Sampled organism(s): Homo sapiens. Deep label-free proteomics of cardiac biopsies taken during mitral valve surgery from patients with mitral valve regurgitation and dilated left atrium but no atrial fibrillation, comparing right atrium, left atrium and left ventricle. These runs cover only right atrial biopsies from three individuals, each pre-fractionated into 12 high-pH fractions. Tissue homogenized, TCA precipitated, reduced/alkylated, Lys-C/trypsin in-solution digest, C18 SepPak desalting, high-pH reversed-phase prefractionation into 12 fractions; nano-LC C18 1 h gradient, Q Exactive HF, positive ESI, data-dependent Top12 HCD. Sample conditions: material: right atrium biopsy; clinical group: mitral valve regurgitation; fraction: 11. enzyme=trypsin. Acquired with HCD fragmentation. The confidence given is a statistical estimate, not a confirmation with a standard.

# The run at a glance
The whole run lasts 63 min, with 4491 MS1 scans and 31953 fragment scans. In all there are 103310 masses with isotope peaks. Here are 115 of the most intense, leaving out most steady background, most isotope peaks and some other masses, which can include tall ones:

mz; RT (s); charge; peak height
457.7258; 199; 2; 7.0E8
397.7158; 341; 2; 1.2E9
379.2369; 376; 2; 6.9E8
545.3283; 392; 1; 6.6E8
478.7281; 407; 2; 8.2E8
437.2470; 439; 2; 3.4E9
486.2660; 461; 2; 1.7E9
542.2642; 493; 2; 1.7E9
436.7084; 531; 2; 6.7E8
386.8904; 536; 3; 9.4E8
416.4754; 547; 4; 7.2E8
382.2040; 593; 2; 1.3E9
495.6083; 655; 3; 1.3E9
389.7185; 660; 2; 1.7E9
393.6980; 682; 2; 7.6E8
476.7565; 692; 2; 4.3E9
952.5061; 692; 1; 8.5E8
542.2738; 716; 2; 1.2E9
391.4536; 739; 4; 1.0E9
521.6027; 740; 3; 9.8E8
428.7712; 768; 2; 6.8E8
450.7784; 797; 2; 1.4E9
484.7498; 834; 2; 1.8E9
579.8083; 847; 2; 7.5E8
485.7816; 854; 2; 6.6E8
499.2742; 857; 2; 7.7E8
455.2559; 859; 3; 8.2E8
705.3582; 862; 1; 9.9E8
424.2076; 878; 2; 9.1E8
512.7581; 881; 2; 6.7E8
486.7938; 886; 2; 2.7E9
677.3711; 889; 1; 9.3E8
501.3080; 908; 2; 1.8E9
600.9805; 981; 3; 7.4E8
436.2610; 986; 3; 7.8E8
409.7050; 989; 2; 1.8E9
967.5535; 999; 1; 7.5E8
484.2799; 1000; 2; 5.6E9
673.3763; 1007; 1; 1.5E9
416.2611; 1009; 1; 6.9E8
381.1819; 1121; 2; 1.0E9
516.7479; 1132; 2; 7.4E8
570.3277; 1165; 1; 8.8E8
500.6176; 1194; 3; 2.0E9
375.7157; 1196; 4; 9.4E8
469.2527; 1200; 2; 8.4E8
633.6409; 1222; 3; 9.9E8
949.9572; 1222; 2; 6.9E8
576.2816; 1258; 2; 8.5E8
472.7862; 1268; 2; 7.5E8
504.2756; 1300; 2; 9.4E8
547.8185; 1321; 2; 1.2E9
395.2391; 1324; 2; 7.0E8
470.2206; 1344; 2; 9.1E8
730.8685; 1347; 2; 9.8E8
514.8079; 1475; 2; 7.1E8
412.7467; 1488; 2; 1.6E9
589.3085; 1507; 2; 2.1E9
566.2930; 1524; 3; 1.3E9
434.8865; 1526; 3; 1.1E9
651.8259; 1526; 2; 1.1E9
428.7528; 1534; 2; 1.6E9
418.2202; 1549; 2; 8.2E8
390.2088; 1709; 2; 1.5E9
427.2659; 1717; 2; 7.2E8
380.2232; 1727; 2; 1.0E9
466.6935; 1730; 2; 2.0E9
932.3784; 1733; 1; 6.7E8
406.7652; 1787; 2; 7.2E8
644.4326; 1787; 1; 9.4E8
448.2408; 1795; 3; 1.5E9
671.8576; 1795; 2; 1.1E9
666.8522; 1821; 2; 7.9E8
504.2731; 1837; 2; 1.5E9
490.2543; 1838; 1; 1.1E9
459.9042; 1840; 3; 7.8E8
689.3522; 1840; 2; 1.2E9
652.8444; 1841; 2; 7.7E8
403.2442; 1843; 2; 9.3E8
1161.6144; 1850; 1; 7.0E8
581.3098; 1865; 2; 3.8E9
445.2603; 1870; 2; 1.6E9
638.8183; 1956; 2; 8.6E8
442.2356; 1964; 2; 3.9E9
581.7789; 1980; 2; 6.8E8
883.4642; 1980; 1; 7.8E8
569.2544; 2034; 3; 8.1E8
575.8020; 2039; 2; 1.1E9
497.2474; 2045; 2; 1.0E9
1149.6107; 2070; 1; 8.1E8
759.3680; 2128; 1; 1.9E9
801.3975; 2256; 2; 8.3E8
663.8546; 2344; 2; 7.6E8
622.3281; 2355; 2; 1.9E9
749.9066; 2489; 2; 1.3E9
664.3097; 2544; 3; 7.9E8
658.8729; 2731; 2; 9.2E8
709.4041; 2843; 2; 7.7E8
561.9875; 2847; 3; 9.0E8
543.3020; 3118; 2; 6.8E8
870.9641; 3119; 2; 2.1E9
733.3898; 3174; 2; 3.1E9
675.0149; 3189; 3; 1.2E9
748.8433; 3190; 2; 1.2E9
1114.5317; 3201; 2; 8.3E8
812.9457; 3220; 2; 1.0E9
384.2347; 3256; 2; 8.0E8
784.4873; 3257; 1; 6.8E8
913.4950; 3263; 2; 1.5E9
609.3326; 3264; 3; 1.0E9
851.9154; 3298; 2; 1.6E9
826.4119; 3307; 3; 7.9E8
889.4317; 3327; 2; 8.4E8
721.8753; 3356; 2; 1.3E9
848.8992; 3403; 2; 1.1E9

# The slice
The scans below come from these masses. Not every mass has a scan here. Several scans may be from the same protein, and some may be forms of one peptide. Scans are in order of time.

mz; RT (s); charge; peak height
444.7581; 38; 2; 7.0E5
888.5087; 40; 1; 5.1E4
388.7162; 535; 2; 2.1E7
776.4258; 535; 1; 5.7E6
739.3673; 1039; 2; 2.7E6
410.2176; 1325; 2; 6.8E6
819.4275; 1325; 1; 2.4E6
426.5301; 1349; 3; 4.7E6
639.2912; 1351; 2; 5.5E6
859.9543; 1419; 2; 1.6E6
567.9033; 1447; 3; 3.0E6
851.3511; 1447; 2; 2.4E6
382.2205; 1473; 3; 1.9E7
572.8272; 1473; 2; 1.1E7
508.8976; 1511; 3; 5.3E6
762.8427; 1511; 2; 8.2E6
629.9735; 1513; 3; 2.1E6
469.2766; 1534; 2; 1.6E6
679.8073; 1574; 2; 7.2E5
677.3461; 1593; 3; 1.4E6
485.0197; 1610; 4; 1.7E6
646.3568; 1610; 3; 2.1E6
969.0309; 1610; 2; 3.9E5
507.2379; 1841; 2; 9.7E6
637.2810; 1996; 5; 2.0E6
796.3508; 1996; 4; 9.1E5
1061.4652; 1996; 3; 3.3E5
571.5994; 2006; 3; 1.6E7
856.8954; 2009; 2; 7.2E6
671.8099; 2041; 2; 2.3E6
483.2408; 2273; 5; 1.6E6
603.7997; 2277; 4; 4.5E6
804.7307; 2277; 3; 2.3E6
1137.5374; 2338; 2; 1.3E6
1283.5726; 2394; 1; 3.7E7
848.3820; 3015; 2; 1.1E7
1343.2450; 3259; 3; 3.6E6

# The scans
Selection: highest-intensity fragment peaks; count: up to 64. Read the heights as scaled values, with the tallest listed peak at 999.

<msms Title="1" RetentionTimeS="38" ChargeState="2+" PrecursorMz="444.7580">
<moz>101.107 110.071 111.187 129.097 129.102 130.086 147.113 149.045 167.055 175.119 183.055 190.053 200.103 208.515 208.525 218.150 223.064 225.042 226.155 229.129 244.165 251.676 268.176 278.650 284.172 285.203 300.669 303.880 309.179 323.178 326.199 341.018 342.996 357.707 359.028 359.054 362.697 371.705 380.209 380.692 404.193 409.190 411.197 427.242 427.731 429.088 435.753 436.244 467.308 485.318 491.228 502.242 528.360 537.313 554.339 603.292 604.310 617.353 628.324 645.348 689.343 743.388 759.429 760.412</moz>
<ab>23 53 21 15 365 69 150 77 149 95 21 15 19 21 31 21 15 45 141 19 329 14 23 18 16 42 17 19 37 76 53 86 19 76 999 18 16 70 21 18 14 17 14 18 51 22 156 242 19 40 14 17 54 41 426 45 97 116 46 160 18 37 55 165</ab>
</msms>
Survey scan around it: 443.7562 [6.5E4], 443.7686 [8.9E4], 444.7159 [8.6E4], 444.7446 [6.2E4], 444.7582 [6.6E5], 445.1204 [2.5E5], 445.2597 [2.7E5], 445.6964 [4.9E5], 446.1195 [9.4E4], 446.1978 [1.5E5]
Matched peaks:
| m/z | ion |
|---|---|
| 101.107 | a1 |
| 129.102 | y1-H2O |
| 130.086 | y1-NH3 |
| 147.113 | y1 |
| 226.155 | y2-H2O |
| 244.165 | y2 |
| 268.176 | b2-NH3 |
| 285.203 | b2 |
| 323.178 | b5++ |
| 362.697 | b6-H2O++ |
| 371.705 | b6++ |
| 404.193 | y3 |
| 435.753 | precursor-H2O++ |
| 436.244 | precursor-NH3++ |
| 467.308 | b4-H2O |
| 485.318 | b4 |
| 491.228 | y4 |
| 604.310 | y5 |
| 617.353 | a5 |
| 628.324 | b5-NH3 |
| 645.348 | b5 |
| 743.388 | y6-NH3 |
| 760.412 | y6 |
Possible peptides: {"KRLSC(+57.02)PK": "firm"}

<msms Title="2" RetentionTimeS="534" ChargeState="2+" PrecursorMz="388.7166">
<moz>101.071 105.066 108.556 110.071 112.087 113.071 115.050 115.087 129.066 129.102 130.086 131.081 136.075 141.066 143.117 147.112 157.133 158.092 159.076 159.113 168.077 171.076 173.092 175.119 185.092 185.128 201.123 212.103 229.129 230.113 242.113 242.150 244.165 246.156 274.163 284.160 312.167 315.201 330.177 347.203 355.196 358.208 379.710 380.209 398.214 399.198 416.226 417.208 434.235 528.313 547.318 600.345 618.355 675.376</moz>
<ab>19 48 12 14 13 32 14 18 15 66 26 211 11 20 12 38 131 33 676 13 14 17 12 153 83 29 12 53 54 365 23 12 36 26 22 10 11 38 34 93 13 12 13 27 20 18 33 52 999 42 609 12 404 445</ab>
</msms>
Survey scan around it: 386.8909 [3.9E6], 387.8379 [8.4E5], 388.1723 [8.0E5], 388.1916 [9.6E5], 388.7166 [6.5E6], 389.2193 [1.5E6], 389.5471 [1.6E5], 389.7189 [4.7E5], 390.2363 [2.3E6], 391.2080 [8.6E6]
Matched peaks:
| m/z | ion |
|---|---|
| 101.071 | internal GA-CO |
| 112.087 | immonium R-NH3 |
| 129.066 | internal GA |
| 131.081 | a2 |
| 141.066 | b2-H2O |
| 157.133 | internal AI-CO |
| 158.092 | y1-NH3 |
| 159.076 | b2 |
| 173.092 | internal TA |
| 175.119 | y1 |
| 185.128 | internal AI |
| 201.123 | internal IS |
| 212.103 | b3-H2O |
| 229.129 | y2-NH3 |
| 230.113 | b3 |
| 242.150 | internal GAI |
| 246.156 | y2 |
| 274.163 | y5++ |
| 330.177 | y3-NH3 |
| 347.203 | y3 |
| 379.710 | precursor-H2O++ |
| 416.226 | y4-H2O |
| 417.208 | y4-NH3 |
| 434.235 | y4 |
| 547.318 | y5 |
| 600.345 | y6-H2O |
| 618.355 | y6 |
| 675.376 | y7 |
Possible peptides: {"TGAISTAR": "firm"}

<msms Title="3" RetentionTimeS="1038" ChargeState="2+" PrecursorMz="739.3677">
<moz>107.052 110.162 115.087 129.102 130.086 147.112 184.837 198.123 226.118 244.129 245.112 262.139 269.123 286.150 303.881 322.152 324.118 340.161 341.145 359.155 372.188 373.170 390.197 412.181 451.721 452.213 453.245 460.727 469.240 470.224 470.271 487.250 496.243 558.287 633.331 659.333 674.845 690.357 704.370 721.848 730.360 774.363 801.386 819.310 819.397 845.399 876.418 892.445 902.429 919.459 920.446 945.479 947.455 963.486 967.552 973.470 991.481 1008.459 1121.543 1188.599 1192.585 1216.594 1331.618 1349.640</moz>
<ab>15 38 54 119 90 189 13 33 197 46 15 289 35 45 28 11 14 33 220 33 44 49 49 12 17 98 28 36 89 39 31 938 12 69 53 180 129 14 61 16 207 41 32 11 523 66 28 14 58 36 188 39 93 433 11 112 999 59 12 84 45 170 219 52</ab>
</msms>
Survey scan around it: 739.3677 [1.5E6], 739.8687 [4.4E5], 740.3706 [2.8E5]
Matched peaks:
| m/z | ion |
|---|---|
| 129.102 | y1-H2O |
| 130.086 | y1-NH3 |
| 147.112 | y1 |
| 198.123 | internal PQ-CO |
| 226.118 | internal PQ |
| 244.129 | y2-H2O |
| 245.112 | y2-NH3 |
| 262.139 | y2 |
| 269.123 | b2-NH3 |
| 286.150 | b2 |
| 340.161 | b3-NH3 |
| 341.145 | internal PQD |
| 359.155 | internal ADTA |
| 372.188 | y3-H2O |
| 373.170 | y3-NH3 |
| 390.197 | y3 |
| 412.181 | internal APQD |
| 451.721 | b8-H2O++ |
| 452.213 | b8-NH3++ |
| 453.245 | b4-NH3 |
| 460.727 | b8++ |
| 469.240 | y4-H2O |
| 470.224 | y4-NH3 |
| 470.271 | b4 |
| 487.250 | y4 |
| 496.243 | b9++ |
| 558.287 | y5 |
| 633.331 | b5 |
| 659.333 | y6 |
| 674.845 | y12++ |
| 704.370 | b6 |
| 730.360 | precursor-H2O++ |
| 774.363 | y7 |
| 801.386 | b7-H2O |
| 819.397 | b7 |
| 845.399 | y8 |
| 892.445 | a8 |
| 902.429 | b8-H2O |
| 920.446 | b8 |
| 963.486 | a9 |
| 973.470 | b9-H2O |
| 991.481 | b9 |
| 1008.459 | y9 |
| 1121.543 | y10 |
| 1188.599 | a11 |
| 1192.585 | y11 |
| 1216.594 | b11 |
| 1331.618 | b12 |
Possible peptides: {"ERALYADTAPQDK": "firm"}

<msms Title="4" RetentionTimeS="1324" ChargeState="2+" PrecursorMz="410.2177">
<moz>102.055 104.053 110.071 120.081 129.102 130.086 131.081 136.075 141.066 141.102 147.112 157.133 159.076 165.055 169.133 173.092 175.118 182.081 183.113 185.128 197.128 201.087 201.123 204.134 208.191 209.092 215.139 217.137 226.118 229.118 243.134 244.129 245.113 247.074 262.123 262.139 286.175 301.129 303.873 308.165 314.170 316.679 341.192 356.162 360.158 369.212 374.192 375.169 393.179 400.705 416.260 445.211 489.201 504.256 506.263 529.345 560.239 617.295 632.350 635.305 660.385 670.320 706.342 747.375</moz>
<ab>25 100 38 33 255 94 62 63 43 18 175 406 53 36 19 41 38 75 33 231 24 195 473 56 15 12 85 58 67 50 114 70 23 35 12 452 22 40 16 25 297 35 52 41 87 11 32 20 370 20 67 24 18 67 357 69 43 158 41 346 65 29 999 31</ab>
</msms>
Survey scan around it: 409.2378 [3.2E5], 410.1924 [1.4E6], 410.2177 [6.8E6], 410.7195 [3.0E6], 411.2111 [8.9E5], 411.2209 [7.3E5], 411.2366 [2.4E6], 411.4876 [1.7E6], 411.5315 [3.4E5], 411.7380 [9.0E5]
Matched peaks:
| m/z | ion |
|---|---|
| 102.055 | immonium E |
| 104.053 | immonium M |
| 129.102 | y1-H2O |
| 130.086 | y1-NH3 |
| 147.112 | y1 |
| 157.133 | a2 |
| 173.092 | internal AE-CO |
| 185.128 | b2 |
| 201.087 | internal AE |
| 215.139 | internal EL-CO |
| 243.134 | internal EL |
| 244.129 | y2-H2O |
| 245.113 | y2-NH3 |
| 247.074 | internal MD |
| 262.139 | y2 |
| 286.175 | a3 |
| 314.170 | b3 |
| 360.158 | internal LMD |
| 375.169 | y3-H2O |
| 393.179 | y3 |
| 445.211 | internal AELM |
| 489.201 | internal ELMD |
| 506.263 | y4 |
| 617.295 | y5-H2O |
| 635.305 | y5 |
| 706.342 | y6 |
Possible peptides: {"IAELMDK": "firm"}

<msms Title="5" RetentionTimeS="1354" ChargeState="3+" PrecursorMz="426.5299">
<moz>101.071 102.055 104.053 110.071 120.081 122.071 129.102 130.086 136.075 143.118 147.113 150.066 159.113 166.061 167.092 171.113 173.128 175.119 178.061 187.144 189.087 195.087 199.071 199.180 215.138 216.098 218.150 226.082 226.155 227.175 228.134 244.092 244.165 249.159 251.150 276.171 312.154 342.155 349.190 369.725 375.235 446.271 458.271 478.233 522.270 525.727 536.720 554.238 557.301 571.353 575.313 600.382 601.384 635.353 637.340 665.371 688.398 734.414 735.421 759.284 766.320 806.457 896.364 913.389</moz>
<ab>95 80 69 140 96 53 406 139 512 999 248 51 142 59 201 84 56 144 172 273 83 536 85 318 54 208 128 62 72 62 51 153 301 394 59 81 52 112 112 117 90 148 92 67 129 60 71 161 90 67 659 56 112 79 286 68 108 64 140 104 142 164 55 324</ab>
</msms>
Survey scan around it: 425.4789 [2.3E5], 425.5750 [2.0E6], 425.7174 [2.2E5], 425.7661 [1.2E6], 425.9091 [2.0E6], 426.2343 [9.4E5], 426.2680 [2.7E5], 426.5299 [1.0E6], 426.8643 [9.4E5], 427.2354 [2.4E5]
Matched peaks:
| m/z | ion |
|---|---|
| 101.071 | immonium Q |
| 102.055 | immonium E |
| 104.053 | immonium M |
| 110.071 | immonium H |
| 120.081 | immonium F |
| 129.102 | y1-H2O |
| 130.086 | y1-NH3 |
| 143.118 | a2 |
| 147.113 | y1 |
| 171.113 | b2 |
| 218.150 | y2 |
| 228.134 | b3 |
| 342.155 | internal GHF |
| 349.190 | y3 |
| 478.233 | y4 |
| 525.727 | y8++ |
| 554.238 | y9++ |
| 766.320 | y6 |
| 896.364 | y7-NH3 |
| 913.389 | y7 |
Possible peptides: {"GIGHFC(+57.02)QEMAK": "firm"}

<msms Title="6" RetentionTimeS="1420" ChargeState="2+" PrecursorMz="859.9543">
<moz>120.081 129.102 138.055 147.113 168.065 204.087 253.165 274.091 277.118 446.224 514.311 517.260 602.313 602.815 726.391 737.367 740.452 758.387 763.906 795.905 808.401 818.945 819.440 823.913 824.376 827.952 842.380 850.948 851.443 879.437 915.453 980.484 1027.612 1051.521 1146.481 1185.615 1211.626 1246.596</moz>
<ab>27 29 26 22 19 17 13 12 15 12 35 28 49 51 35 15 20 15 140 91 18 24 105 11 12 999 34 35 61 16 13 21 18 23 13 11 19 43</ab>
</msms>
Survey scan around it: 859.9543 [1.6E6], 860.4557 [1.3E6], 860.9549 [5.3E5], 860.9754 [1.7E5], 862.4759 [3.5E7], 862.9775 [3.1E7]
Matched peaks:
| m/z | ion |
|---|---|
| 120.081 | immonium F |
| 129.102 | y1-H2O |
| 147.113 | y1 |
| 253.165 | b2-NH3 |
| 517.260 | y5 |
| 740.452 | b6 |
| 758.387 | b13++ |
| 827.952 | precursor-CH4SO++ |
| 850.948 | precursor-H2O++ |
| 851.443 | precursor-NH3++ |
| 915.453 | y9-CH4SO |
| 1185.615 | b10-NH3 |
Possible peptides: {"LRISNRPAFM(+15.99)PSEGK": "tentative", "LRLSNRPAFM(+15.99)PSEGK": "tentative"}
The I/L forms fit the peaks equally well.

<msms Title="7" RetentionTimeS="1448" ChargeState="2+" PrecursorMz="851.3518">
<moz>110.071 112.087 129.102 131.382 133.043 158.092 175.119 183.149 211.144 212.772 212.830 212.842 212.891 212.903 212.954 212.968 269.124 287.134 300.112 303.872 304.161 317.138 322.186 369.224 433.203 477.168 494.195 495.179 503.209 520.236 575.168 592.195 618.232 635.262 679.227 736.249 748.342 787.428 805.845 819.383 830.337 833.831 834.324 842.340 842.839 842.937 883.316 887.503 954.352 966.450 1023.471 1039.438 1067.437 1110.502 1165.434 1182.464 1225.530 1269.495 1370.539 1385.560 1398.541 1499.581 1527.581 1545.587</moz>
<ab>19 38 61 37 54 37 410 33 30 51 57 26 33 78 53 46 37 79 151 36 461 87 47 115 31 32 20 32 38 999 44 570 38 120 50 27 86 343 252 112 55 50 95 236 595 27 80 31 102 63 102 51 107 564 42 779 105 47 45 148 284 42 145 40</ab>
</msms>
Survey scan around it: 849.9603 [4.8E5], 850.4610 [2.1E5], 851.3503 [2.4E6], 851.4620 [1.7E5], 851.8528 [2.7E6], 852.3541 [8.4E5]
Matched peaks:
| m/z | ion |
|---|---|
| 112.087 | immonium R-NH3 |
| 133.043 | a1 |
| 158.092 | y1-NH3 |
| 175.119 | y1 |
| 287.134 | y2-NH3 |
| 300.112 | b2-NH3 |
| 304.161 | y2 |
| 317.138 | b2 |
| 433.203 | y3 |
| 477.168 | b3 |
| 503.209 | y4-NH3 |
| 520.236 | y4 |
| 575.168 | b4-NH3 |
| 592.195 | b4 |
| 618.232 | y5-NH3 |
| 635.262 | y5 |
| 679.227 | b5 |
| 736.249 | b6 |
| 748.342 | y6 |
| 819.383 | y7 |
| 842.340 | precursor-H2O++ |
| 842.839 | precursor-NH3++ |
| 883.316 | b7 |
| 954.352 | b8 |
| 966.450 | y8 |
| 1023.471 | y9 |
| 1039.438 | a9 |
| 1067.437 | b9 |
| 1110.502 | y10 |
| 1165.434 | b10-NH3 |
| 1182.464 | b10 |
| 1225.530 | y11 |
| 1269.495 | b11 |
| 1370.539 | a12 |
| 1385.560 | y12 |
| 1398.541 | b12 |
| 1499.581 | a13 |
| 1527.581 | b13 |
Possible peptides: {"C(+57.02)RC(+57.02)DSGFALDSEER": "firm"}

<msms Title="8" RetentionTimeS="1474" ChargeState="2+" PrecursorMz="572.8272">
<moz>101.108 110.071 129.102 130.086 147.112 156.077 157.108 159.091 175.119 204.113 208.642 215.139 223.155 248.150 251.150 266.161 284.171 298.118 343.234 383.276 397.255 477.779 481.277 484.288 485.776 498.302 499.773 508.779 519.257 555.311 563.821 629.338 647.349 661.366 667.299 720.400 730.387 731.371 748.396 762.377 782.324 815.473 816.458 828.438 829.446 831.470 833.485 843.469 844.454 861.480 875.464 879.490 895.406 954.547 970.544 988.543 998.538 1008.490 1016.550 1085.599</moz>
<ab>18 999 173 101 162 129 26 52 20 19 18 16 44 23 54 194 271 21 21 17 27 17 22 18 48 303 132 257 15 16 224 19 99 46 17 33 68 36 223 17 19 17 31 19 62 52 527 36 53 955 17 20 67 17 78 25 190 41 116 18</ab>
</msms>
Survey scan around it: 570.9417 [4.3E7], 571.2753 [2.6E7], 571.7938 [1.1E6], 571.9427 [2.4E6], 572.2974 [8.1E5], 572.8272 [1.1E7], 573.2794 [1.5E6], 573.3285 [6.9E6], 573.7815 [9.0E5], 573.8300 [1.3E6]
Matched peaks:
| m/z | ion |
|---|---|
| 101.108 | immonium K |
| 110.071 | immonium H |
| 129.102 | y1-H2O |
| 130.086 | y1-NH3 |
| 147.112 | y1 |
| 266.161 | y2-H2O |
| 284.171 | y2 |
| 383.276 | b3 |
| 397.255 | y3 |
| 481.277 | b4-NH3 |
| 484.288 | y4 |
| 498.302 | b4 |
| 499.773 | b8++ |
| 563.821 | precursor-H2O++ |
| 629.338 | y5-H2O |
| 647.349 | y5 |
| 661.366 | b5 |
| 720.400 | a6 |
| 730.387 | b6-H2O |
| 731.371 | b6-NH3 |
| 748.396 | b6 |
| 762.377 | y6 |
| 833.485 | a7 |
| 843.469 | b7-H2O |
| 844.454 | b7-NH3 |
| 861.480 | b7 |
| 875.464 | y7 |
| 970.544 | a8 |
| 988.543 | y8 |
| 998.538 | b8 |
Possible peptides: {"RLLDYSLHK": "firm"}
Looks chimeric with: HLIDNC(+57.02)AFR (2+), giving y1 175.119, b2 251.150, y5 667.299, y6 782.324, y7 895.406, y8 1008.490

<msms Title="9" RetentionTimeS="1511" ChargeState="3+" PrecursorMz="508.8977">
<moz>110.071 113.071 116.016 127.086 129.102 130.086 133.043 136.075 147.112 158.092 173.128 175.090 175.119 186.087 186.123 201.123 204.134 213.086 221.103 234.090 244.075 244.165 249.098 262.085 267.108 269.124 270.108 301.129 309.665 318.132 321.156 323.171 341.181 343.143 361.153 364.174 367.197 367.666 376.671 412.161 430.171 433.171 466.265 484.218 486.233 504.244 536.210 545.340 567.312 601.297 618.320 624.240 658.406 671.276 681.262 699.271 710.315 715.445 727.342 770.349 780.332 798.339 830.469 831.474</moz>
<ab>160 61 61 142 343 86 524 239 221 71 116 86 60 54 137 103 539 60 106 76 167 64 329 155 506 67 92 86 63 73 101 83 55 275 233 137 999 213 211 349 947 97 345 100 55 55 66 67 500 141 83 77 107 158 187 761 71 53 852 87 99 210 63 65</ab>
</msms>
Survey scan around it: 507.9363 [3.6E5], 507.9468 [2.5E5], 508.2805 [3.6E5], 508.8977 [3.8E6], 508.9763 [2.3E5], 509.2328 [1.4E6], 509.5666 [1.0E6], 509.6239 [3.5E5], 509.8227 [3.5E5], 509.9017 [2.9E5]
Matched peaks:
| m/z | ion |
|---|---|
| 110.071 | immonium H |
| 129.102 | y1-H2O |
| 130.086 | y1-NH3 |
| 133.043 | immonium C(cam) |
| 136.075 | immonium Y |
| 147.112 | y1 |
| 173.128 | internal TV-CO |
| 186.123 | y2-H2O |
| 201.123 | internal TV |
| 204.134 | y2 |
| 213.086 | internal PN(+0.98) |
| 234.090 | internal C(+57.02)T-CO |
| 244.075 | internal C(+57.02)T-H2O |
| 249.098 | b2-H2O |
| 262.085 | internal C(+57.02)T |
| 267.108 | b2 |
| 270.108 | internal PN(+0.98)G |
| 301.129 | internal HY |
| 343.143 | internal VC(+57.02)T-H2O |
| 361.153 | internal VC(+57.02)T |
| 364.174 | y6++ |
| 367.197 | y3 |
| 412.161 | b3-H2O |
| 430.171 | b3 |
| 433.171 | internal YPN(+0.98)G |
| 466.265 | y4 |
| 567.312 | y5 |
| 624.240 | b5-H2O |
| 671.276 | a6 |
| 681.262 | b6-H2O |
| 699.271 | b6 |
| 710.315 | y6-NH3 |
| 727.342 | y6 |
| 770.349 | a7 |
| 780.332 | b7-H2O |
| 798.339 | b7 |
Possible peptides: {"EHYPN(+0.98)GVC(+57.02)TVYGK": "good"}

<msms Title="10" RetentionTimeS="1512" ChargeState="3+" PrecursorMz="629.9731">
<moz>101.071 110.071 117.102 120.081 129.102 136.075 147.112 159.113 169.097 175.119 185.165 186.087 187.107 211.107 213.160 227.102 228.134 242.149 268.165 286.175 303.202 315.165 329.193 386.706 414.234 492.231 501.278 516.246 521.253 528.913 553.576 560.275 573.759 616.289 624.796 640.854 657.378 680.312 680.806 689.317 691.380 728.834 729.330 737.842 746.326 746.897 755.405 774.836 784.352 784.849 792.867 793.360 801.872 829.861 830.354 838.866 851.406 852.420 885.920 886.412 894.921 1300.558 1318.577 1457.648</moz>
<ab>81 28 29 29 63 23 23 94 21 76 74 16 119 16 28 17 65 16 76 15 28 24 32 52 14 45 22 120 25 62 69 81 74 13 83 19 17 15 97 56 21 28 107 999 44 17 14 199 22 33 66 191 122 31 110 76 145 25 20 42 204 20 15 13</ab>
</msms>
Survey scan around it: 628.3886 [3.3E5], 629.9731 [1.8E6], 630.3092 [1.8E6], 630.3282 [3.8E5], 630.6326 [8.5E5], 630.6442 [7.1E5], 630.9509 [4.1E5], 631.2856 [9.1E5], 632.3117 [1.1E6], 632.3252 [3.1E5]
Matched peaks:
| m/z | ion |
|---|---|
| 101.071 | immonium Q |
| 110.071 | immonium H |
| 136.075 | immonium Y |
| 159.113 | a2 |
| 169.097 | b2-H2O |
| 175.119 | y1 |
| 187.107 | b2 |
| 227.102 | internal PE |
| 228.134 | internal VQ |
| 268.165 | b3-H2O |
| 286.175 | b3 |
| 315.165 | internal SVQ |
| 414.234 | b4 |
| 560.275 | y8++ |
| 624.796 | y9++ |
| 680.312 | y10-H2O++ |
| 680.806 | y10-NH3++ |
| 689.317 | y10++ |
| 728.834 | y11-H2O++ |
| 729.330 | y11-NH3++ |
| 737.842 | y11++ |
| 792.867 | y12-H2O++ |
| 793.360 | y12-NH3++ |
| 801.872 | y12++ |
| 851.406 | y13++ |
| 852.420 | y6-NH3 |
| 885.920 | y14-H2O++ |
| 886.412 | y14-NH3++ |
| 894.921 | y14++ |
| 1457.648 | y11-NH3 |
Possible peptides: {"VSVQPEESYSHWQRR": "firm"}

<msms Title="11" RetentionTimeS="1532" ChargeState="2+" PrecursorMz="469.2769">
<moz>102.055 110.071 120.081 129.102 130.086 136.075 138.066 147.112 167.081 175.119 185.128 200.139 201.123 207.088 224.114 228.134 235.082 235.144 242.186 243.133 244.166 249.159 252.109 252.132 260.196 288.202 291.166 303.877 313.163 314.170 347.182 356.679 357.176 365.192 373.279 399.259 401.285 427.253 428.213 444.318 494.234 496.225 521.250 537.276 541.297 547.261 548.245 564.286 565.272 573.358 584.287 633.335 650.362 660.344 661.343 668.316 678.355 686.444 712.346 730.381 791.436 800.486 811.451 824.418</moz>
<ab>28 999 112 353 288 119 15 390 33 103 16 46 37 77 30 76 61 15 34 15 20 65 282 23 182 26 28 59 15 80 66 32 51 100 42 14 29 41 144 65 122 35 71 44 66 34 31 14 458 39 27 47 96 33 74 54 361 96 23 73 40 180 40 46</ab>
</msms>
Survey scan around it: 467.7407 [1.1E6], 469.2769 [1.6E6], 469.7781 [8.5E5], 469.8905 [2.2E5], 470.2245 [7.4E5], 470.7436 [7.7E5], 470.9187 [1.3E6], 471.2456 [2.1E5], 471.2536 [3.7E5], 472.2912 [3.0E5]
Matched peaks:
| m/z | ion |
|---|---|
| 110.071 | immonium H |
| 129.102 | y1-H2O |
| 130.086 | y1-NH3 |
| 147.112 | y1 |
| 185.128 | internal AL |
| 200.139 | internal NI-CO |
| 224.114 | a2 |
| 228.134 | internal NI |
| 235.082 | b2-NH3 |
| 242.186 | y2-H2O |
| 243.133 | internal IQ(+0.98) |
| 252.109 | b2 |
| 260.196 | y2 |
| 314.170 | internal IQ(+0.98)A |
| 347.182 | b3-H2O |
| 357.176 | internal NIQ(+0.98) |
| 365.192 | b3 |
| 373.279 | y3 |
| 427.253 | internal IQ(+0.98)AL |
| 428.213 | internal NIQ(+0.98)A |
| 444.318 | y4 |
| 494.234 | b4 |
| 537.276 | a5 |
| 547.261 | b5-H2O |
| 548.245 | b5-NH3 |
| 565.272 | b5 |
| 573.358 | y5 |
| 650.362 | a6 |
| 660.344 | b6-H2O |
| 678.355 | b6 |
| 686.444 | y6 |
| 791.436 | b7 |
| 800.486 | y7 |
Possible peptides: {"HNIQ(+0.98)ALLK": "firm"}

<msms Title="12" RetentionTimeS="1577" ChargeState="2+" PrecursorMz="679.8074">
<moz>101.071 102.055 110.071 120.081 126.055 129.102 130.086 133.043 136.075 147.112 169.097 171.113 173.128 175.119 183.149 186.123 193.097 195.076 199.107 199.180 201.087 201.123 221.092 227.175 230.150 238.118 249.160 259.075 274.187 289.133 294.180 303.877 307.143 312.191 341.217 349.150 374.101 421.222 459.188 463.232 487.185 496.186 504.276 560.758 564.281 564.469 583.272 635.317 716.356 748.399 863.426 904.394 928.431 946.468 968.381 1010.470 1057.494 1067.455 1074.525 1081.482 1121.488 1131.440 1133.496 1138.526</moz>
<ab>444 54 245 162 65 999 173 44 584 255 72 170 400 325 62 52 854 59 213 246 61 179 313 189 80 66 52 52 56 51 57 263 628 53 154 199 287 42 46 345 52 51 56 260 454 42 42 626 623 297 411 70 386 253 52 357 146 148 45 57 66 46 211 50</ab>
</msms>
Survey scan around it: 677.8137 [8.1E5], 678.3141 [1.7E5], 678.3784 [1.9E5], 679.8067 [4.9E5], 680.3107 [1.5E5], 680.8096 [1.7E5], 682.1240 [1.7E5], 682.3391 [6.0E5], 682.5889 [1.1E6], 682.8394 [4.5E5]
Matched peaks:
| m/z | ion |
|---|---|
| 101.071 | immonium Q |
| 129.102 | y1-H2O |
| 130.086 | y1-NH3 |
| 133.043 | immonium C(cam) |
| 136.075 | immonium Y |
| 147.112 | y1 |
| 193.097 | a2 |
| 221.092 | b2 |
| 289.133 | y2-H2O |
| 307.143 | y2 |
| 349.150 | b3 |
| 463.232 | y4 |
| 496.186 | b4 |
| 560.758 | y10-H2O++ |
| 564.281 | y5 |
| 635.317 | y6 |
| 748.399 | y7 |
| 863.426 | y8 |
| 946.468 | y9-CH4SO |
| 1010.470 | y9 |
| 1074.525 | y10-CH4SO |
| 1121.488 | y10-NH3 |
| 1138.526 | y10 |
Possible peptides: {"GYQM(+15.99)DLATGVC(+57.02)K": "firm"}

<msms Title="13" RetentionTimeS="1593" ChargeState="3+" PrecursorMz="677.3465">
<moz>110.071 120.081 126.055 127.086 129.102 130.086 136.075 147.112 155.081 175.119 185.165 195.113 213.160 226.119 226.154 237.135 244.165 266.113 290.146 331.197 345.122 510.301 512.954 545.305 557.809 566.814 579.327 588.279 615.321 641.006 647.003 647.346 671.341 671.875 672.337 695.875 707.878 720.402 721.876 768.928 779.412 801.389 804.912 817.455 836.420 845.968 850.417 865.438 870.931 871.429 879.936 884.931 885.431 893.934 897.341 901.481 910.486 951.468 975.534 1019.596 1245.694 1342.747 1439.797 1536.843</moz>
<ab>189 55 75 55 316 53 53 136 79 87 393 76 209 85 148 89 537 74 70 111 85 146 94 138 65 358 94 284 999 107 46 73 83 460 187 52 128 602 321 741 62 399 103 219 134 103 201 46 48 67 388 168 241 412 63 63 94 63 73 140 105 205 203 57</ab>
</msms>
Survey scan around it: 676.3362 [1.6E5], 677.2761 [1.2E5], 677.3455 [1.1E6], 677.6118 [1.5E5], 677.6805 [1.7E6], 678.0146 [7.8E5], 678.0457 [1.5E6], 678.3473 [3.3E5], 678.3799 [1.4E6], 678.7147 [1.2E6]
Matched peaks:
| m/z | ion |
|---|---|
| 120.081 | immonium F |
| 129.102 | y1-H2O |
| 130.086 | y1-NH3 |
| 147.112 | y1 |
| 226.119 | b3-H2O |
| 226.154 | y2-H2O |
| 244.165 | y2 |
| 331.197 | y3 |
| 345.122 | internal PC(+57.02)S |
| 557.809 | b10++ |
| 588.279 | y5 |
| 615.321 | b11++ |
| 671.341 | precursor-H2O+++ |
| 672.337 | b12++ |
| 721.876 | b13++ |
| 801.389 | y7 |
| 850.417 | b15++ |
| 884.931 | b16-H2O++ |
| 885.431 | b16-H2O++ 13C |
| 893.934 | b16++ |
Possible peptides: {"GSVFLRNPSRN(+0.98)NVPC(+57.02)SPK": "good"}

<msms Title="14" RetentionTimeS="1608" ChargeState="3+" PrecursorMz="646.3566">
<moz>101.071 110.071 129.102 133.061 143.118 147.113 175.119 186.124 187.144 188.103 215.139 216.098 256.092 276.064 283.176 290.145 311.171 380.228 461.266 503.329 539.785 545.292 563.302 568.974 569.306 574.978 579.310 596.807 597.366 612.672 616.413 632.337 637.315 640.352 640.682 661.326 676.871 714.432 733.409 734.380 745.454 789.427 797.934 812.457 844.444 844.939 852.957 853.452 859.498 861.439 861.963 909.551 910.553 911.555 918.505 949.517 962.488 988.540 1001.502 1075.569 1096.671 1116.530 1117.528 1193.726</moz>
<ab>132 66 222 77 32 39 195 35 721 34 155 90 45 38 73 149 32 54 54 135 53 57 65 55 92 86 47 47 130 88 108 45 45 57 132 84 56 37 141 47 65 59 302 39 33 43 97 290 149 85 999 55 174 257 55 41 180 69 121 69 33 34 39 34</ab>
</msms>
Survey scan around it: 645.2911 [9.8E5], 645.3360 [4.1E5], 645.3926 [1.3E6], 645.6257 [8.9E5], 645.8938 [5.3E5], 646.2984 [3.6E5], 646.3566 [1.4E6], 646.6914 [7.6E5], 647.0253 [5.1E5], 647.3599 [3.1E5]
Matched peaks:
| m/z | ion |
|---|---|
| 101.071 | immonium Q |
| 110.071 | immonium H |
| 175.119 | y1 |
| 187.144 | a2 |
| 215.139 | b2 |
| 503.329 | y4 |
| 539.785 | b9++ |
| 563.302 | y9++ |
| 574.978 | y14+++ |
| 596.807 | b10++ |
| 612.672 | y15+++ |
| 616.413 | y5 |
| 640.352 | precursor-H2O+++ |
| 640.682 | precursor-NH3+++ |
| 661.326 | b11++ |
| 676.871 | y11++ |
| 733.409 | y12++ |
| 745.454 | y6 |
| 789.427 | y13-NH3++ |
| 797.934 | y13++ |
| 812.457 | b7 |
| 852.957 | y14-H2O++ |
| 853.452 | y14-NH3++ |
| 859.498 | y7 |
| 861.963 | y14++ |
| 918.505 | y15++ |
| 949.517 | b8 |
| 988.540 | y8 |
Possible peptides: {"TLQELRAHENEITKVR": "firm"}
Looks chimeric with: NTLTQTTENLR (2+), giving b2 216.098, y5 632.337, y7 861.439, y8 962.488, y9 1075.569

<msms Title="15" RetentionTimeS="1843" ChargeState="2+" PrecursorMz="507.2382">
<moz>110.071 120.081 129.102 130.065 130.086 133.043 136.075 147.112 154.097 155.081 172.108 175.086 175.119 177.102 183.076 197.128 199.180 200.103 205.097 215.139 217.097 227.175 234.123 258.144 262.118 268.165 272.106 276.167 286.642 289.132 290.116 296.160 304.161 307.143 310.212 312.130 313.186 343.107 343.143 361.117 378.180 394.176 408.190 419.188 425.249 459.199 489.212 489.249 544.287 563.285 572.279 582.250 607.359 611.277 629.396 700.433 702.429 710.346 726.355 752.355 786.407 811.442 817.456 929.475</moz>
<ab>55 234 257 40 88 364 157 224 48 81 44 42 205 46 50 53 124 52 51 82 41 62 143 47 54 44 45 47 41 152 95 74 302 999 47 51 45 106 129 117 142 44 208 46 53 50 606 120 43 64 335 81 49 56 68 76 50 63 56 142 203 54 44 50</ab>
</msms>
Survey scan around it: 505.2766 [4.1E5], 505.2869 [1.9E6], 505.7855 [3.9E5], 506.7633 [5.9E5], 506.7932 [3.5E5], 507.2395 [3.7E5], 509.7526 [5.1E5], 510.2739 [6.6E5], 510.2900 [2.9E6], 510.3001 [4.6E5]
Matched peaks:
| m/z | ion |
|---|---|
| 120.081 | immonium F |
| 136.075 | immonium Y |
| 175.119 | y1 |
| 234.123 | a2 |
| 262.118 | b2 |
| 304.161 | y2 |
| 419.188 | y3 |
| 582.250 | y4 |
| 752.355 | y6 |
Possible peptides: {"NFGLYN(+0.98)ER": "fair"}

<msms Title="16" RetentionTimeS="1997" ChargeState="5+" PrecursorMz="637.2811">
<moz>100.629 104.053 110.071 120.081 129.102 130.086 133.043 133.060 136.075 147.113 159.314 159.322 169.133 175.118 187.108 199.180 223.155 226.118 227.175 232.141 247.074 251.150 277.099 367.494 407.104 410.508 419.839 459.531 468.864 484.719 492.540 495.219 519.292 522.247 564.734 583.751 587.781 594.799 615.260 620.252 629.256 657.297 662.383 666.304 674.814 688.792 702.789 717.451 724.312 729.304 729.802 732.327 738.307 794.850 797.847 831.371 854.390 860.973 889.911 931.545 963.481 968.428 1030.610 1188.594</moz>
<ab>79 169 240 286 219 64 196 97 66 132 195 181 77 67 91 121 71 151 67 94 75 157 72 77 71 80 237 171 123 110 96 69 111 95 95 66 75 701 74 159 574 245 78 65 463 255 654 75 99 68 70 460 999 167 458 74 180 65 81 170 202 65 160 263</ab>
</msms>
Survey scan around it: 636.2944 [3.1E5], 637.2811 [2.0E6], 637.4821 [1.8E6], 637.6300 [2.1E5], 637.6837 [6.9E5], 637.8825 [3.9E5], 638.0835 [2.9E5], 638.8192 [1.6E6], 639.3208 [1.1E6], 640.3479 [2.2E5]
Matched peaks:
| m/z | ion |
|---|---|
| 104.053 | immonium M |
| 110.071 | immonium H |
| 120.081 | immonium F |
| 129.102 | y1-H2O |
| 130.086 | y1-NH3 |
| 133.043 | immonium C(cam) |
| 147.113 | y1 |
| 223.155 | a2 |
| 226.118 | internal PQ |
| 247.074 | internal MD |
| 251.150 | b2 |
| 407.104 | internal MDC(+57.02) |
| 419.839 | b10+++ |
| 468.864 | b11+++ |
| 484.719 | b8++ |
| 492.540 | b12+++ |
| 495.219 | b4 |
| 519.292 | y4 |
| 564.734 | b9++ |
| 594.799 | y9++ |
| 620.252 | b10-H2O++ |
| 629.256 | b10++ |
| 666.304 | y10-NH3++ |
| 674.814 | y10++ |
| 702.789 | b11++ |
| 729.304 | b12-H2O++ |
| 729.802 | b12-NH3++ |
| 732.327 | y11++ |
| 738.307 | b12++ |
| 794.850 | b13++ |
| 797.847 | y12++ |
| 831.371 | b7 |
| 854.390 | y13++ |
| 889.911 | y14++ |
| 963.481 | y7 |
| 968.428 | b8 |
| 1188.594 | y9 |
Possible peptides: {"HLEDHQAHC(+57.02)EFALMDC(+57.02)PQC(+57.02)QRPFQK": "firm"}

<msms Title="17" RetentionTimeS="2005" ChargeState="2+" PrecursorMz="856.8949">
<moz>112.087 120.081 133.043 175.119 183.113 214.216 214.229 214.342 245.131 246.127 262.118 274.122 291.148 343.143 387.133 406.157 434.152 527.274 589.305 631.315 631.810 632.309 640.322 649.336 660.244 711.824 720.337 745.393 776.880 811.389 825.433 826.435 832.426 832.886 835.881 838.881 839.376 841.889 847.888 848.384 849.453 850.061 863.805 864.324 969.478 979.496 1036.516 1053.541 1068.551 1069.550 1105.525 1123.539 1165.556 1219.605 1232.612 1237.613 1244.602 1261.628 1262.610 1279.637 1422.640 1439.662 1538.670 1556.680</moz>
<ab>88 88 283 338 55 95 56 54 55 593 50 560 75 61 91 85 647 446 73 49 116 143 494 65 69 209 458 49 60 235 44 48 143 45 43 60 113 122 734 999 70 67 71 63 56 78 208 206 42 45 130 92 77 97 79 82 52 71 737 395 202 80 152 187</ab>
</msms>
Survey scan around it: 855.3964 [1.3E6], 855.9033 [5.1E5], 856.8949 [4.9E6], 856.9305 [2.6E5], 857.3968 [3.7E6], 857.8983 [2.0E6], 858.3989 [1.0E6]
Matched peaks:
| m/z | ion |
|---|---|
| 112.087 | immonium R-NH3 |
| 120.081 | immonium F |
| 133.043 | a1 |
| 175.119 | y1 |
| 246.127 | a2 |
| 274.122 | b2 |
| 387.133 | internal C(+57.02)PE |
| 406.157 | a3 |
| 434.152 | b3 |
| 527.274 | y10++ |
| 631.810 | y12-NH3++ |
| 632.309 | y6-NH3 |
| 640.322 | y12++ |
| 649.336 | y6 |
| 660.244 | b5 |
| 711.824 | y13-NH3++ |
| 720.337 | y13++ |
| 745.393 | y7-NH3 |
| 776.880 | y14++ |
| 832.426 | y8-NH3 |
| 847.888 | precursor-H2O++ |
| 848.384 | precursor-NH3++ |
| 849.453 | y8 |
| 979.496 | y9-NH3 |
| 1036.516 | y10-NH3 |
| 1053.541 | y10 |
| 1165.556 | y11-NH3 |
| 1261.628 | y12-H2O |
| 1262.610 | y12-NH3 |
| 1279.637 | y12 |
| 1422.640 | y13-NH3 |
| 1439.662 | y13 |
| 1538.670 | b14 |
Possible peptides: {"C(+57.02)LC(+57.02)PEGFSLSSSGRR": "firm"}

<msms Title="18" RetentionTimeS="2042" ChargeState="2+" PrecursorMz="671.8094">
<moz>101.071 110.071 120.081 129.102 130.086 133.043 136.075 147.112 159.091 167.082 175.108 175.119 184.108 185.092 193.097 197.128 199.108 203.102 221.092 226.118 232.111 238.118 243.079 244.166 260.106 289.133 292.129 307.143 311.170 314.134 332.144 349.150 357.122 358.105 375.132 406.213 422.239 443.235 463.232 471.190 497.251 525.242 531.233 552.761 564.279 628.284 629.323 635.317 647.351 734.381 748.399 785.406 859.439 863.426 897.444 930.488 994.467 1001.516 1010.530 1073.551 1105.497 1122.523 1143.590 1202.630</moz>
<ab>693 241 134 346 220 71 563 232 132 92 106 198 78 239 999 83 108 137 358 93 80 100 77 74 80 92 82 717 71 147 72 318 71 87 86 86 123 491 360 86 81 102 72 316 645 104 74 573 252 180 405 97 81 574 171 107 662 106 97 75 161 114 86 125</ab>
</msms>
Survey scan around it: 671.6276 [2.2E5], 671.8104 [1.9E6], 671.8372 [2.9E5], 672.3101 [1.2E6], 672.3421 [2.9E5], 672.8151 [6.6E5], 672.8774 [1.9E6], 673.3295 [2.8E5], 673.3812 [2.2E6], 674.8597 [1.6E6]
Against scan 12, the neutral mass is about 16.00 Da lighter. Recurring here: that scan's b3, y1, y2, y4, y5, y6, y7 and y8. Shifted by that mass: that scan's y9 to 994.467, y10 to 1122.523.
Matched peaks:
| m/z | ion |
|---|---|
| 101.071 | immonium Q |
| 129.102 | y1-H2O |
| 130.086 | y1-NH3 |
| 133.043 | immonium C(cam) |
| 136.075 | immonium Y |
| 147.112 | y1 |
| 193.097 | a2 |
| 221.092 | b2 |
| 232.111 | internal QM-CO |
| 260.106 | internal QM |
| 289.133 | y2-H2O |
| 292.129 | internal YQ |
| 307.143 | y2 |
| 349.150 | b3 |
| 375.132 | internal QMD |
| 406.213 | y3 |
| 463.232 | y4 |
| 552.761 | y10-H2O++ |
| 564.279 | y5 |
| 635.317 | y6 |
| 748.399 | y7 |
| 863.426 | y8 |
| 994.467 | y9 |
| 1105.497 | y10-NH3 |
| 1122.523 | y10 |
Possible peptides: {"GYQMDLATGVC(+57.02)K": "firm"}

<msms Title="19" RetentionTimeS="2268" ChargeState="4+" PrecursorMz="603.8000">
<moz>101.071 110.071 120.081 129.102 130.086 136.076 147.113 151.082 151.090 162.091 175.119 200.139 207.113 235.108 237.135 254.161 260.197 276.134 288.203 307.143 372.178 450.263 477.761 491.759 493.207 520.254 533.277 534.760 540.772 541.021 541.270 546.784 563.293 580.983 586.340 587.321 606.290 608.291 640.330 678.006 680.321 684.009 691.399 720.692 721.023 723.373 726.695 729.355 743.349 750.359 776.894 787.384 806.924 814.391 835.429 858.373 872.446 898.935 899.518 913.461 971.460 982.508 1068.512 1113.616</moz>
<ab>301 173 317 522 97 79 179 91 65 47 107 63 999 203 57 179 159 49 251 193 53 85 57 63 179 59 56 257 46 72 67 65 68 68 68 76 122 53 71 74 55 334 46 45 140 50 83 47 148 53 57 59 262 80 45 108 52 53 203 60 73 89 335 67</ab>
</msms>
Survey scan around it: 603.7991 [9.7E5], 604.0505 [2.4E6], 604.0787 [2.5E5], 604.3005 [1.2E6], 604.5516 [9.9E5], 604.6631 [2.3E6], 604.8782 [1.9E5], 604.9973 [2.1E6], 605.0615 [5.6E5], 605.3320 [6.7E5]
Matched peaks:
| m/z | ion |
|---|---|
| 101.071 | immonium Q |
| 110.071 | immonium H |
| 120.081 | immonium F |
| 129.102 | y1-H2O |
| 130.086 | y1-NH3 |
| 147.113 | y1 |
| 207.113 | a2 |
| 235.108 | b2 |
| 254.161 | internal PR |
| 276.134 | internal FQ |
| 307.143 | y2 |
| 372.178 | y6++ |
| 493.207 | y4 |
| 534.760 | y9++ |
| 546.784 | b10-H2O++ |
| 563.293 | internal PRPPD |
| 606.290 | y5 |
| 608.291 | y10++ |
| 680.321 | y12++ |
| 684.009 | y18+++ |
| 726.695 | y19+++ |
| 743.349 | y6 |
| 858.373 | y7 |
| 898.935 | y16++ |
| 971.460 | y8 |
| 1068.512 | y9 |
Possible peptides: {"SFQPRPPDKGSFPLDHLGEC(+57.02)K": "firm"}

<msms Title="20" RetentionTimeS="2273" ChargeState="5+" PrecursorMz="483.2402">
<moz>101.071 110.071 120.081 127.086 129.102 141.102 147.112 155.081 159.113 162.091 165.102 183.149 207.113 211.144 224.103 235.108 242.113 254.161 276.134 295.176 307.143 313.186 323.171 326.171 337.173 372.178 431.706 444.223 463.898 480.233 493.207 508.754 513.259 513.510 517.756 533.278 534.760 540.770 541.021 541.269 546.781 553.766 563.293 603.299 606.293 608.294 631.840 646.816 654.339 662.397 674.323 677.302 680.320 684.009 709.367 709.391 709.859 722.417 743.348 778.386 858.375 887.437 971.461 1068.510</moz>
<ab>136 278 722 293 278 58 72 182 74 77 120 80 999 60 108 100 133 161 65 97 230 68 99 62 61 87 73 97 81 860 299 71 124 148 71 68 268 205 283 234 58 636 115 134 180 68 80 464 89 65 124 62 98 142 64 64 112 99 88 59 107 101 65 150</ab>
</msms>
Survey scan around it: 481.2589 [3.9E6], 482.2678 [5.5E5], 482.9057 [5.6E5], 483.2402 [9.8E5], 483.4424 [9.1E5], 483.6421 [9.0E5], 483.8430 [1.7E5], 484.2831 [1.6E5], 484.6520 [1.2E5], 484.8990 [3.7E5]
The same neutral mass as scan 19, at another charge and at about the same time. The peaks in common include scan 19's y6++, y7, y8, y9, y9++, y10++, y12++ and y18+++.
Matched peaks:
| m/z | ion |
|---|---|
| 101.071 | immonium Q |
| 110.071 | immonium H |
| 120.081 | immonium F |
| 129.102 | y1-H2O |
| 147.112 | y1 |
| 207.113 | a2 |
| 235.108 | b2 |
| 307.143 | y2 |
| 326.171 | internal PLD |
| 372.178 | y6++ |
| 493.207 | y4 |
| 534.760 | y9++ |
| 546.781 | b10-H2O++ |
| 563.293 | internal PRPPD |
| 606.293 | y5 |
| 608.294 | y10++ |
| 680.320 | y12++ |
| 684.009 | y18+++ |
| 743.348 | y6 |
| 858.375 | y7 |
| 971.461 | y8 |
| 1068.510 | y9 |
Possible peptides: {"SFQPRPPDKGSFPLDHLGEC(+57.02)K": "firm"}

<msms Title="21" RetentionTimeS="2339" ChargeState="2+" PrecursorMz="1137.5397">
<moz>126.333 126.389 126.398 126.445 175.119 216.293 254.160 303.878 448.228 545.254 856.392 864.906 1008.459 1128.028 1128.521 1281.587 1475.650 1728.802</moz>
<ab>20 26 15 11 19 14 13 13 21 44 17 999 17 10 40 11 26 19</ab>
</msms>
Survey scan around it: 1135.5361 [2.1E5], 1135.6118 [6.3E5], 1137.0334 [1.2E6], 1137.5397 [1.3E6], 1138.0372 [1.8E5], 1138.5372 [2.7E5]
Matched peaks:
| m/z | ion |
|---|---|
| 175.119 | y1 |
| 254.160 | internal PR |
| 448.228 | y3 |
| 545.254 | b5 |
| 856.392 | y14-NH3++ |
| 864.906 | y14++ |
| 1008.459 | y17++ |
| 1128.028 | precursor-H2O++ |
| 1128.521 | precursor-NH3++ |
| 1475.650 | y12 |
| 1728.802 | y14 |
Possible peptides: {"KEATDPRPC(+57.02)EVENAVESWR via the M+1 peak": "good"}

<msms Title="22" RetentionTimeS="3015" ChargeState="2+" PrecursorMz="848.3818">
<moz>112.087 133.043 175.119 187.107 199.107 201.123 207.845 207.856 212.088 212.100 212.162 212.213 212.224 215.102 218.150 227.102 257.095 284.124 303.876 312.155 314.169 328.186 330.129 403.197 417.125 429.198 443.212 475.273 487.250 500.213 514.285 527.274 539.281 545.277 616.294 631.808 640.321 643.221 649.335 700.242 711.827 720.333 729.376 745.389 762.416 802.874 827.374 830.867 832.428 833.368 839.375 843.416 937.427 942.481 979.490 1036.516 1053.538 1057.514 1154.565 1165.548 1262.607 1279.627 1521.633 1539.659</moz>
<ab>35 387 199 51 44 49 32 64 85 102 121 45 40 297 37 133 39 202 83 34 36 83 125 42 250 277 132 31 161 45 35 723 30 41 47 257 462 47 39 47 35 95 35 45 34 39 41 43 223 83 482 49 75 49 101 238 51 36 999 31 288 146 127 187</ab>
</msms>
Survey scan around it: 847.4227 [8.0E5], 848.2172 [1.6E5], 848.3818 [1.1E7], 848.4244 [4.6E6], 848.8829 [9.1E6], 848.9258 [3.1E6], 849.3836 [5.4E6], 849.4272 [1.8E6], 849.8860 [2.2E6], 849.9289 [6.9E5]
Compared with scan 17, the neutral mass is about 17.03 Da lighter. Shared peaks include that scan's y1, y6, y10, y10++, y12, y12++ and y13++. Moved by the same mass: that scan's b2 to 257.095, b3 to 417.125, b5 to 643.221, b14 to 1521.633.
Matched peaks:
| m/z | ion |
|---|---|
| 112.087 | immonium R-NH3 |
| 133.043 | immonium C(cam) |
| 175.119 | y1 |
| 199.107 | internal PE-CO |
| 201.123 | internal SL |
| 227.102 | internal PE |
| 257.095 | b2 |
| 284.124 | internal PEG |
| 417.125 | b3 |
| 475.273 | y4 |
| 500.213 | internal LC(+57.02)PE |
| 527.274 | y10++ |
| 545.277 | y5-NH3 |
| 631.808 | y12-NH3++ |
| 640.321 | y12++ |
| 643.221 | b5 |
| 649.335 | y6 |
| 700.242 | b6 |
| 711.827 | y13-NH3++ |
| 720.333 | y13++ |
| 745.389 | y7-NH3 |
| 762.416 | y7 |
| 832.428 | y8-NH3 |
| 839.375 | precursor-H2O++ |
| 979.490 | y9-NH3 |
| 1036.516 | y10-NH3 |
| 1053.538 | y10 |
| 1165.548 | y11-NH3 |
| 1262.607 | y12-NH3 |
| 1279.627 | y12 |
| 1521.633 | b14 |
Possible peptides: {"C(+39.99)LC(+57.02)PEGFSLSSSGRR": "fair"}

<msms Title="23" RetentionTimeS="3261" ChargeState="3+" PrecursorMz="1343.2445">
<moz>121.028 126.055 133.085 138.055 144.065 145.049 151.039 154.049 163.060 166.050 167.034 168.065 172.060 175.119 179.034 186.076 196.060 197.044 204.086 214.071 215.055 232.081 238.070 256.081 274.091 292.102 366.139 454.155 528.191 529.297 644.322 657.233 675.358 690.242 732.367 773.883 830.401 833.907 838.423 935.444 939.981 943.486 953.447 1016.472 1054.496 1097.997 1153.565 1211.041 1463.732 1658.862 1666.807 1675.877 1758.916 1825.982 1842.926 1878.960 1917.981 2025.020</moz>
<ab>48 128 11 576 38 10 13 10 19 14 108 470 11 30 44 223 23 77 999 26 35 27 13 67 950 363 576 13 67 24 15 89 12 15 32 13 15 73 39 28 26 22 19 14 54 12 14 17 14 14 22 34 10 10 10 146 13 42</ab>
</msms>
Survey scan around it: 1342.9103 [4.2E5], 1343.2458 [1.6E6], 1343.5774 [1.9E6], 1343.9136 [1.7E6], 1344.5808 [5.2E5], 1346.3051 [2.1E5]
Matched peaks:
| m/z | ion |
|---|---|
| 138.055 | oxonium HexNAc fragment |
| 144.065 | oxonium HexNAc fragment |
| 168.065 | oxonium HexNAc-2H2O |
| 175.119 | y1 |
| 186.076 | oxonium HexNAc-H2O |
| 204.086 | oxonium HexNAc |
| 274.091 | oxonium NeuAc-H2O |
| 292.102 | oxonium NeuAc |
| 366.139 | oxonium HexHexNAc |
| 528.191 | oxonium Hex2HexNAc |
| 657.233 | oxonium HexHexNAcNeuAc |
| 675.358 | y5 |
| 732.367 | y12++ |
| 838.423 | y6 |
| 935.444 | y7-H2O |
| 939.981 | Y1++ |
| 953.447 | y7 |
| 1054.496 | y8 |
| 1153.565 | y9 |
| 1463.732 | y12 |
| 1675.877 | Y0 |
| 1878.960 | Y1 |
| 2025.020 | Y1+Fuc |
Possible peptides: {"VLPVN(+2350.83)VTDYC(+57.02)QLVR via the M+1 peak": "good"}

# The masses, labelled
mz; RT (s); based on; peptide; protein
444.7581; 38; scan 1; KRLSC(+57.02)PK; C4A (or a close relative)
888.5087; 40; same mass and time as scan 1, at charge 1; KRLSC(+57.02)PK; C4A (or a close relative)
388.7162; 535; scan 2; TGAISTAR; SUOX
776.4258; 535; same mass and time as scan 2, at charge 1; TGAISTAR; SUOX
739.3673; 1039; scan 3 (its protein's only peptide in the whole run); ERALYADTAPQDK; SRL (rests on one peptide)
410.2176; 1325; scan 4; IAELMDK; DPYD
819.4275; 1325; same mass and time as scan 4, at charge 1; IAELMDK; DPYD
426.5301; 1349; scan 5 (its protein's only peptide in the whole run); GIGHFC(+57.02)QEMAK; SDSL (rests on one peptide)
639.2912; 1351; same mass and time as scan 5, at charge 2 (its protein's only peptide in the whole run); GIGHFC(+57.02)QEMAK; SDSL (rests on one peptide)
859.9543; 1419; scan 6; LRISNRPAFM(+15.99)PSEGK (I or L uncertain); ACTN2 (or a close relative)
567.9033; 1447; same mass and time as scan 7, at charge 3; C(+57.02)RC(+57.02)DSGFALDSEER; FBN1
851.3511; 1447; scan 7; C(+57.02)RC(+57.02)DSGFALDSEER; FBN1
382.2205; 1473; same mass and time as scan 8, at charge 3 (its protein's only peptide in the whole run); RLLDYSLHK; CNPY3 (rests on one peptide)
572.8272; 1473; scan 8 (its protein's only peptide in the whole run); RLLDYSLHK; CNPY3 (rests on one peptide)
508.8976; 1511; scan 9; EHYPN(+0.98)GVC(+57.02)TVYGK; CAPZA2
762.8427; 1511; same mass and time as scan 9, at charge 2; EHYPN(+0.98)GVC(+57.02)TVYGK; CAPZA2
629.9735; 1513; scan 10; VSVQPEESYSHWQRR; SUOX
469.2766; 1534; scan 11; HNIQ(+0.98)ALLK; PRKAR1A
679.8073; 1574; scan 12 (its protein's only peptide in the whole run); GYQM(+15.99)DLATGVC(+57.02)K; VLDLR (rests on one peptide)
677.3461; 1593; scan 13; GSVFLRNPSRN(+0.98)NVPC(+57.02)SPK; C4A (or a close relative)
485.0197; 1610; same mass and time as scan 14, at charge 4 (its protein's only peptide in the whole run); TLQELRAHENEITKVR; DCN (rests on one peptide)
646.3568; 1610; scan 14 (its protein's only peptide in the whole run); TLQELRAHENEITKVR; DCN (rests on one peptide)
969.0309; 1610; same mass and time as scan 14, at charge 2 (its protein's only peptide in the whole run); TLQELRAHENEITKVR; DCN (rests on one peptide)
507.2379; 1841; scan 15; NFGLYN(+0.98)ER (uncertain); GOT1, if the peptide is right
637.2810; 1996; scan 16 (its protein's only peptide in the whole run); HLEDHQAHC(+57.02)EFALMDC(+57.02)PQC(+57.02)QRPFQK; TRAF6 (rests on one peptide)
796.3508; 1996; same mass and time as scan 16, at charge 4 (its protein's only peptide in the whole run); HLEDHQAHC(+57.02)EFALMDC(+57.02)PQC(+57.02)QRPFQK; TRAF6 (rests on one peptide)
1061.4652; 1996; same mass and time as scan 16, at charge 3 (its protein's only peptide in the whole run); HLEDHQAHC(+57.02)EFALMDC(+57.02)PQC(+57.02)QRPFQK; TRAF6 (rests on one peptide)
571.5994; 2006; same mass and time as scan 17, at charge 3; C(+57.02)LC(+57.02)PEGFSLSSSGRR; FBN1
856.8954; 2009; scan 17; C(+57.02)LC(+57.02)PEGFSLSSSGRR; FBN1
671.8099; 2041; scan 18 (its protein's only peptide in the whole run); GYQMDLATGVC(+57.02)K; VLDLR (rests on one peptide)
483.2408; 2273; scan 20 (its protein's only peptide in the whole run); SFQPRPPDKGSFPLDHLGEC(+57.02)K; COX19 (rests on one peptide)
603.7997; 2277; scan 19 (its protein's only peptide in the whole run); SFQPRPPDKGSFPLDHLGEC(+57.02)K; COX19 (rests on one peptide)
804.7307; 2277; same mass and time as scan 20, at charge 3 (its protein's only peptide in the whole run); SFQPRPPDKGSFPLDHLGEC(+57.02)K; COX19 (rests on one peptide)
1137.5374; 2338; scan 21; KEATDPRPC(+57.02)EVENAVESWR via the M+1 peak; CAPZA2
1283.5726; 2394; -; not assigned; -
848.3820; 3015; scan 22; C(+39.99)LC(+57.02)PEGFSLSSSGRR (uncertain); FBN1, if the peptide is right
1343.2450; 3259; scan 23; VLPVN(+2350.83)VTDYC(+57.02)QLVR via the M+1 peak; FBN1

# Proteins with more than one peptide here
- Scans 1 and 13: 2 peptides of Complement C4-A (C4A, P0C0L4). These scans cover residues 54-71 and 665-671 of its 1744 residues. Each could also come from a close relative.
- Scans 2 and 10: 2 peptides of Sulfite oxidase, mitochondrial (SUOX, P51687). These scans cover residues 285-292 and 384-398 of its 545 residues.
- Scans 7, 17 and 23: 3 peptides of Fibrillin-1 (FBN1, P35555). These scans cover residues 444-457, 1053-1066 and 2038-2052 of its 2871 residues. Scan 22 may belong here too.
- Scans 9 and 21: 2 peptides of F-actin-capping protein subunit alpha-2 (CAPZA2, P47755). These scans cover residues 103-121 and 134-146 of its 286 residues.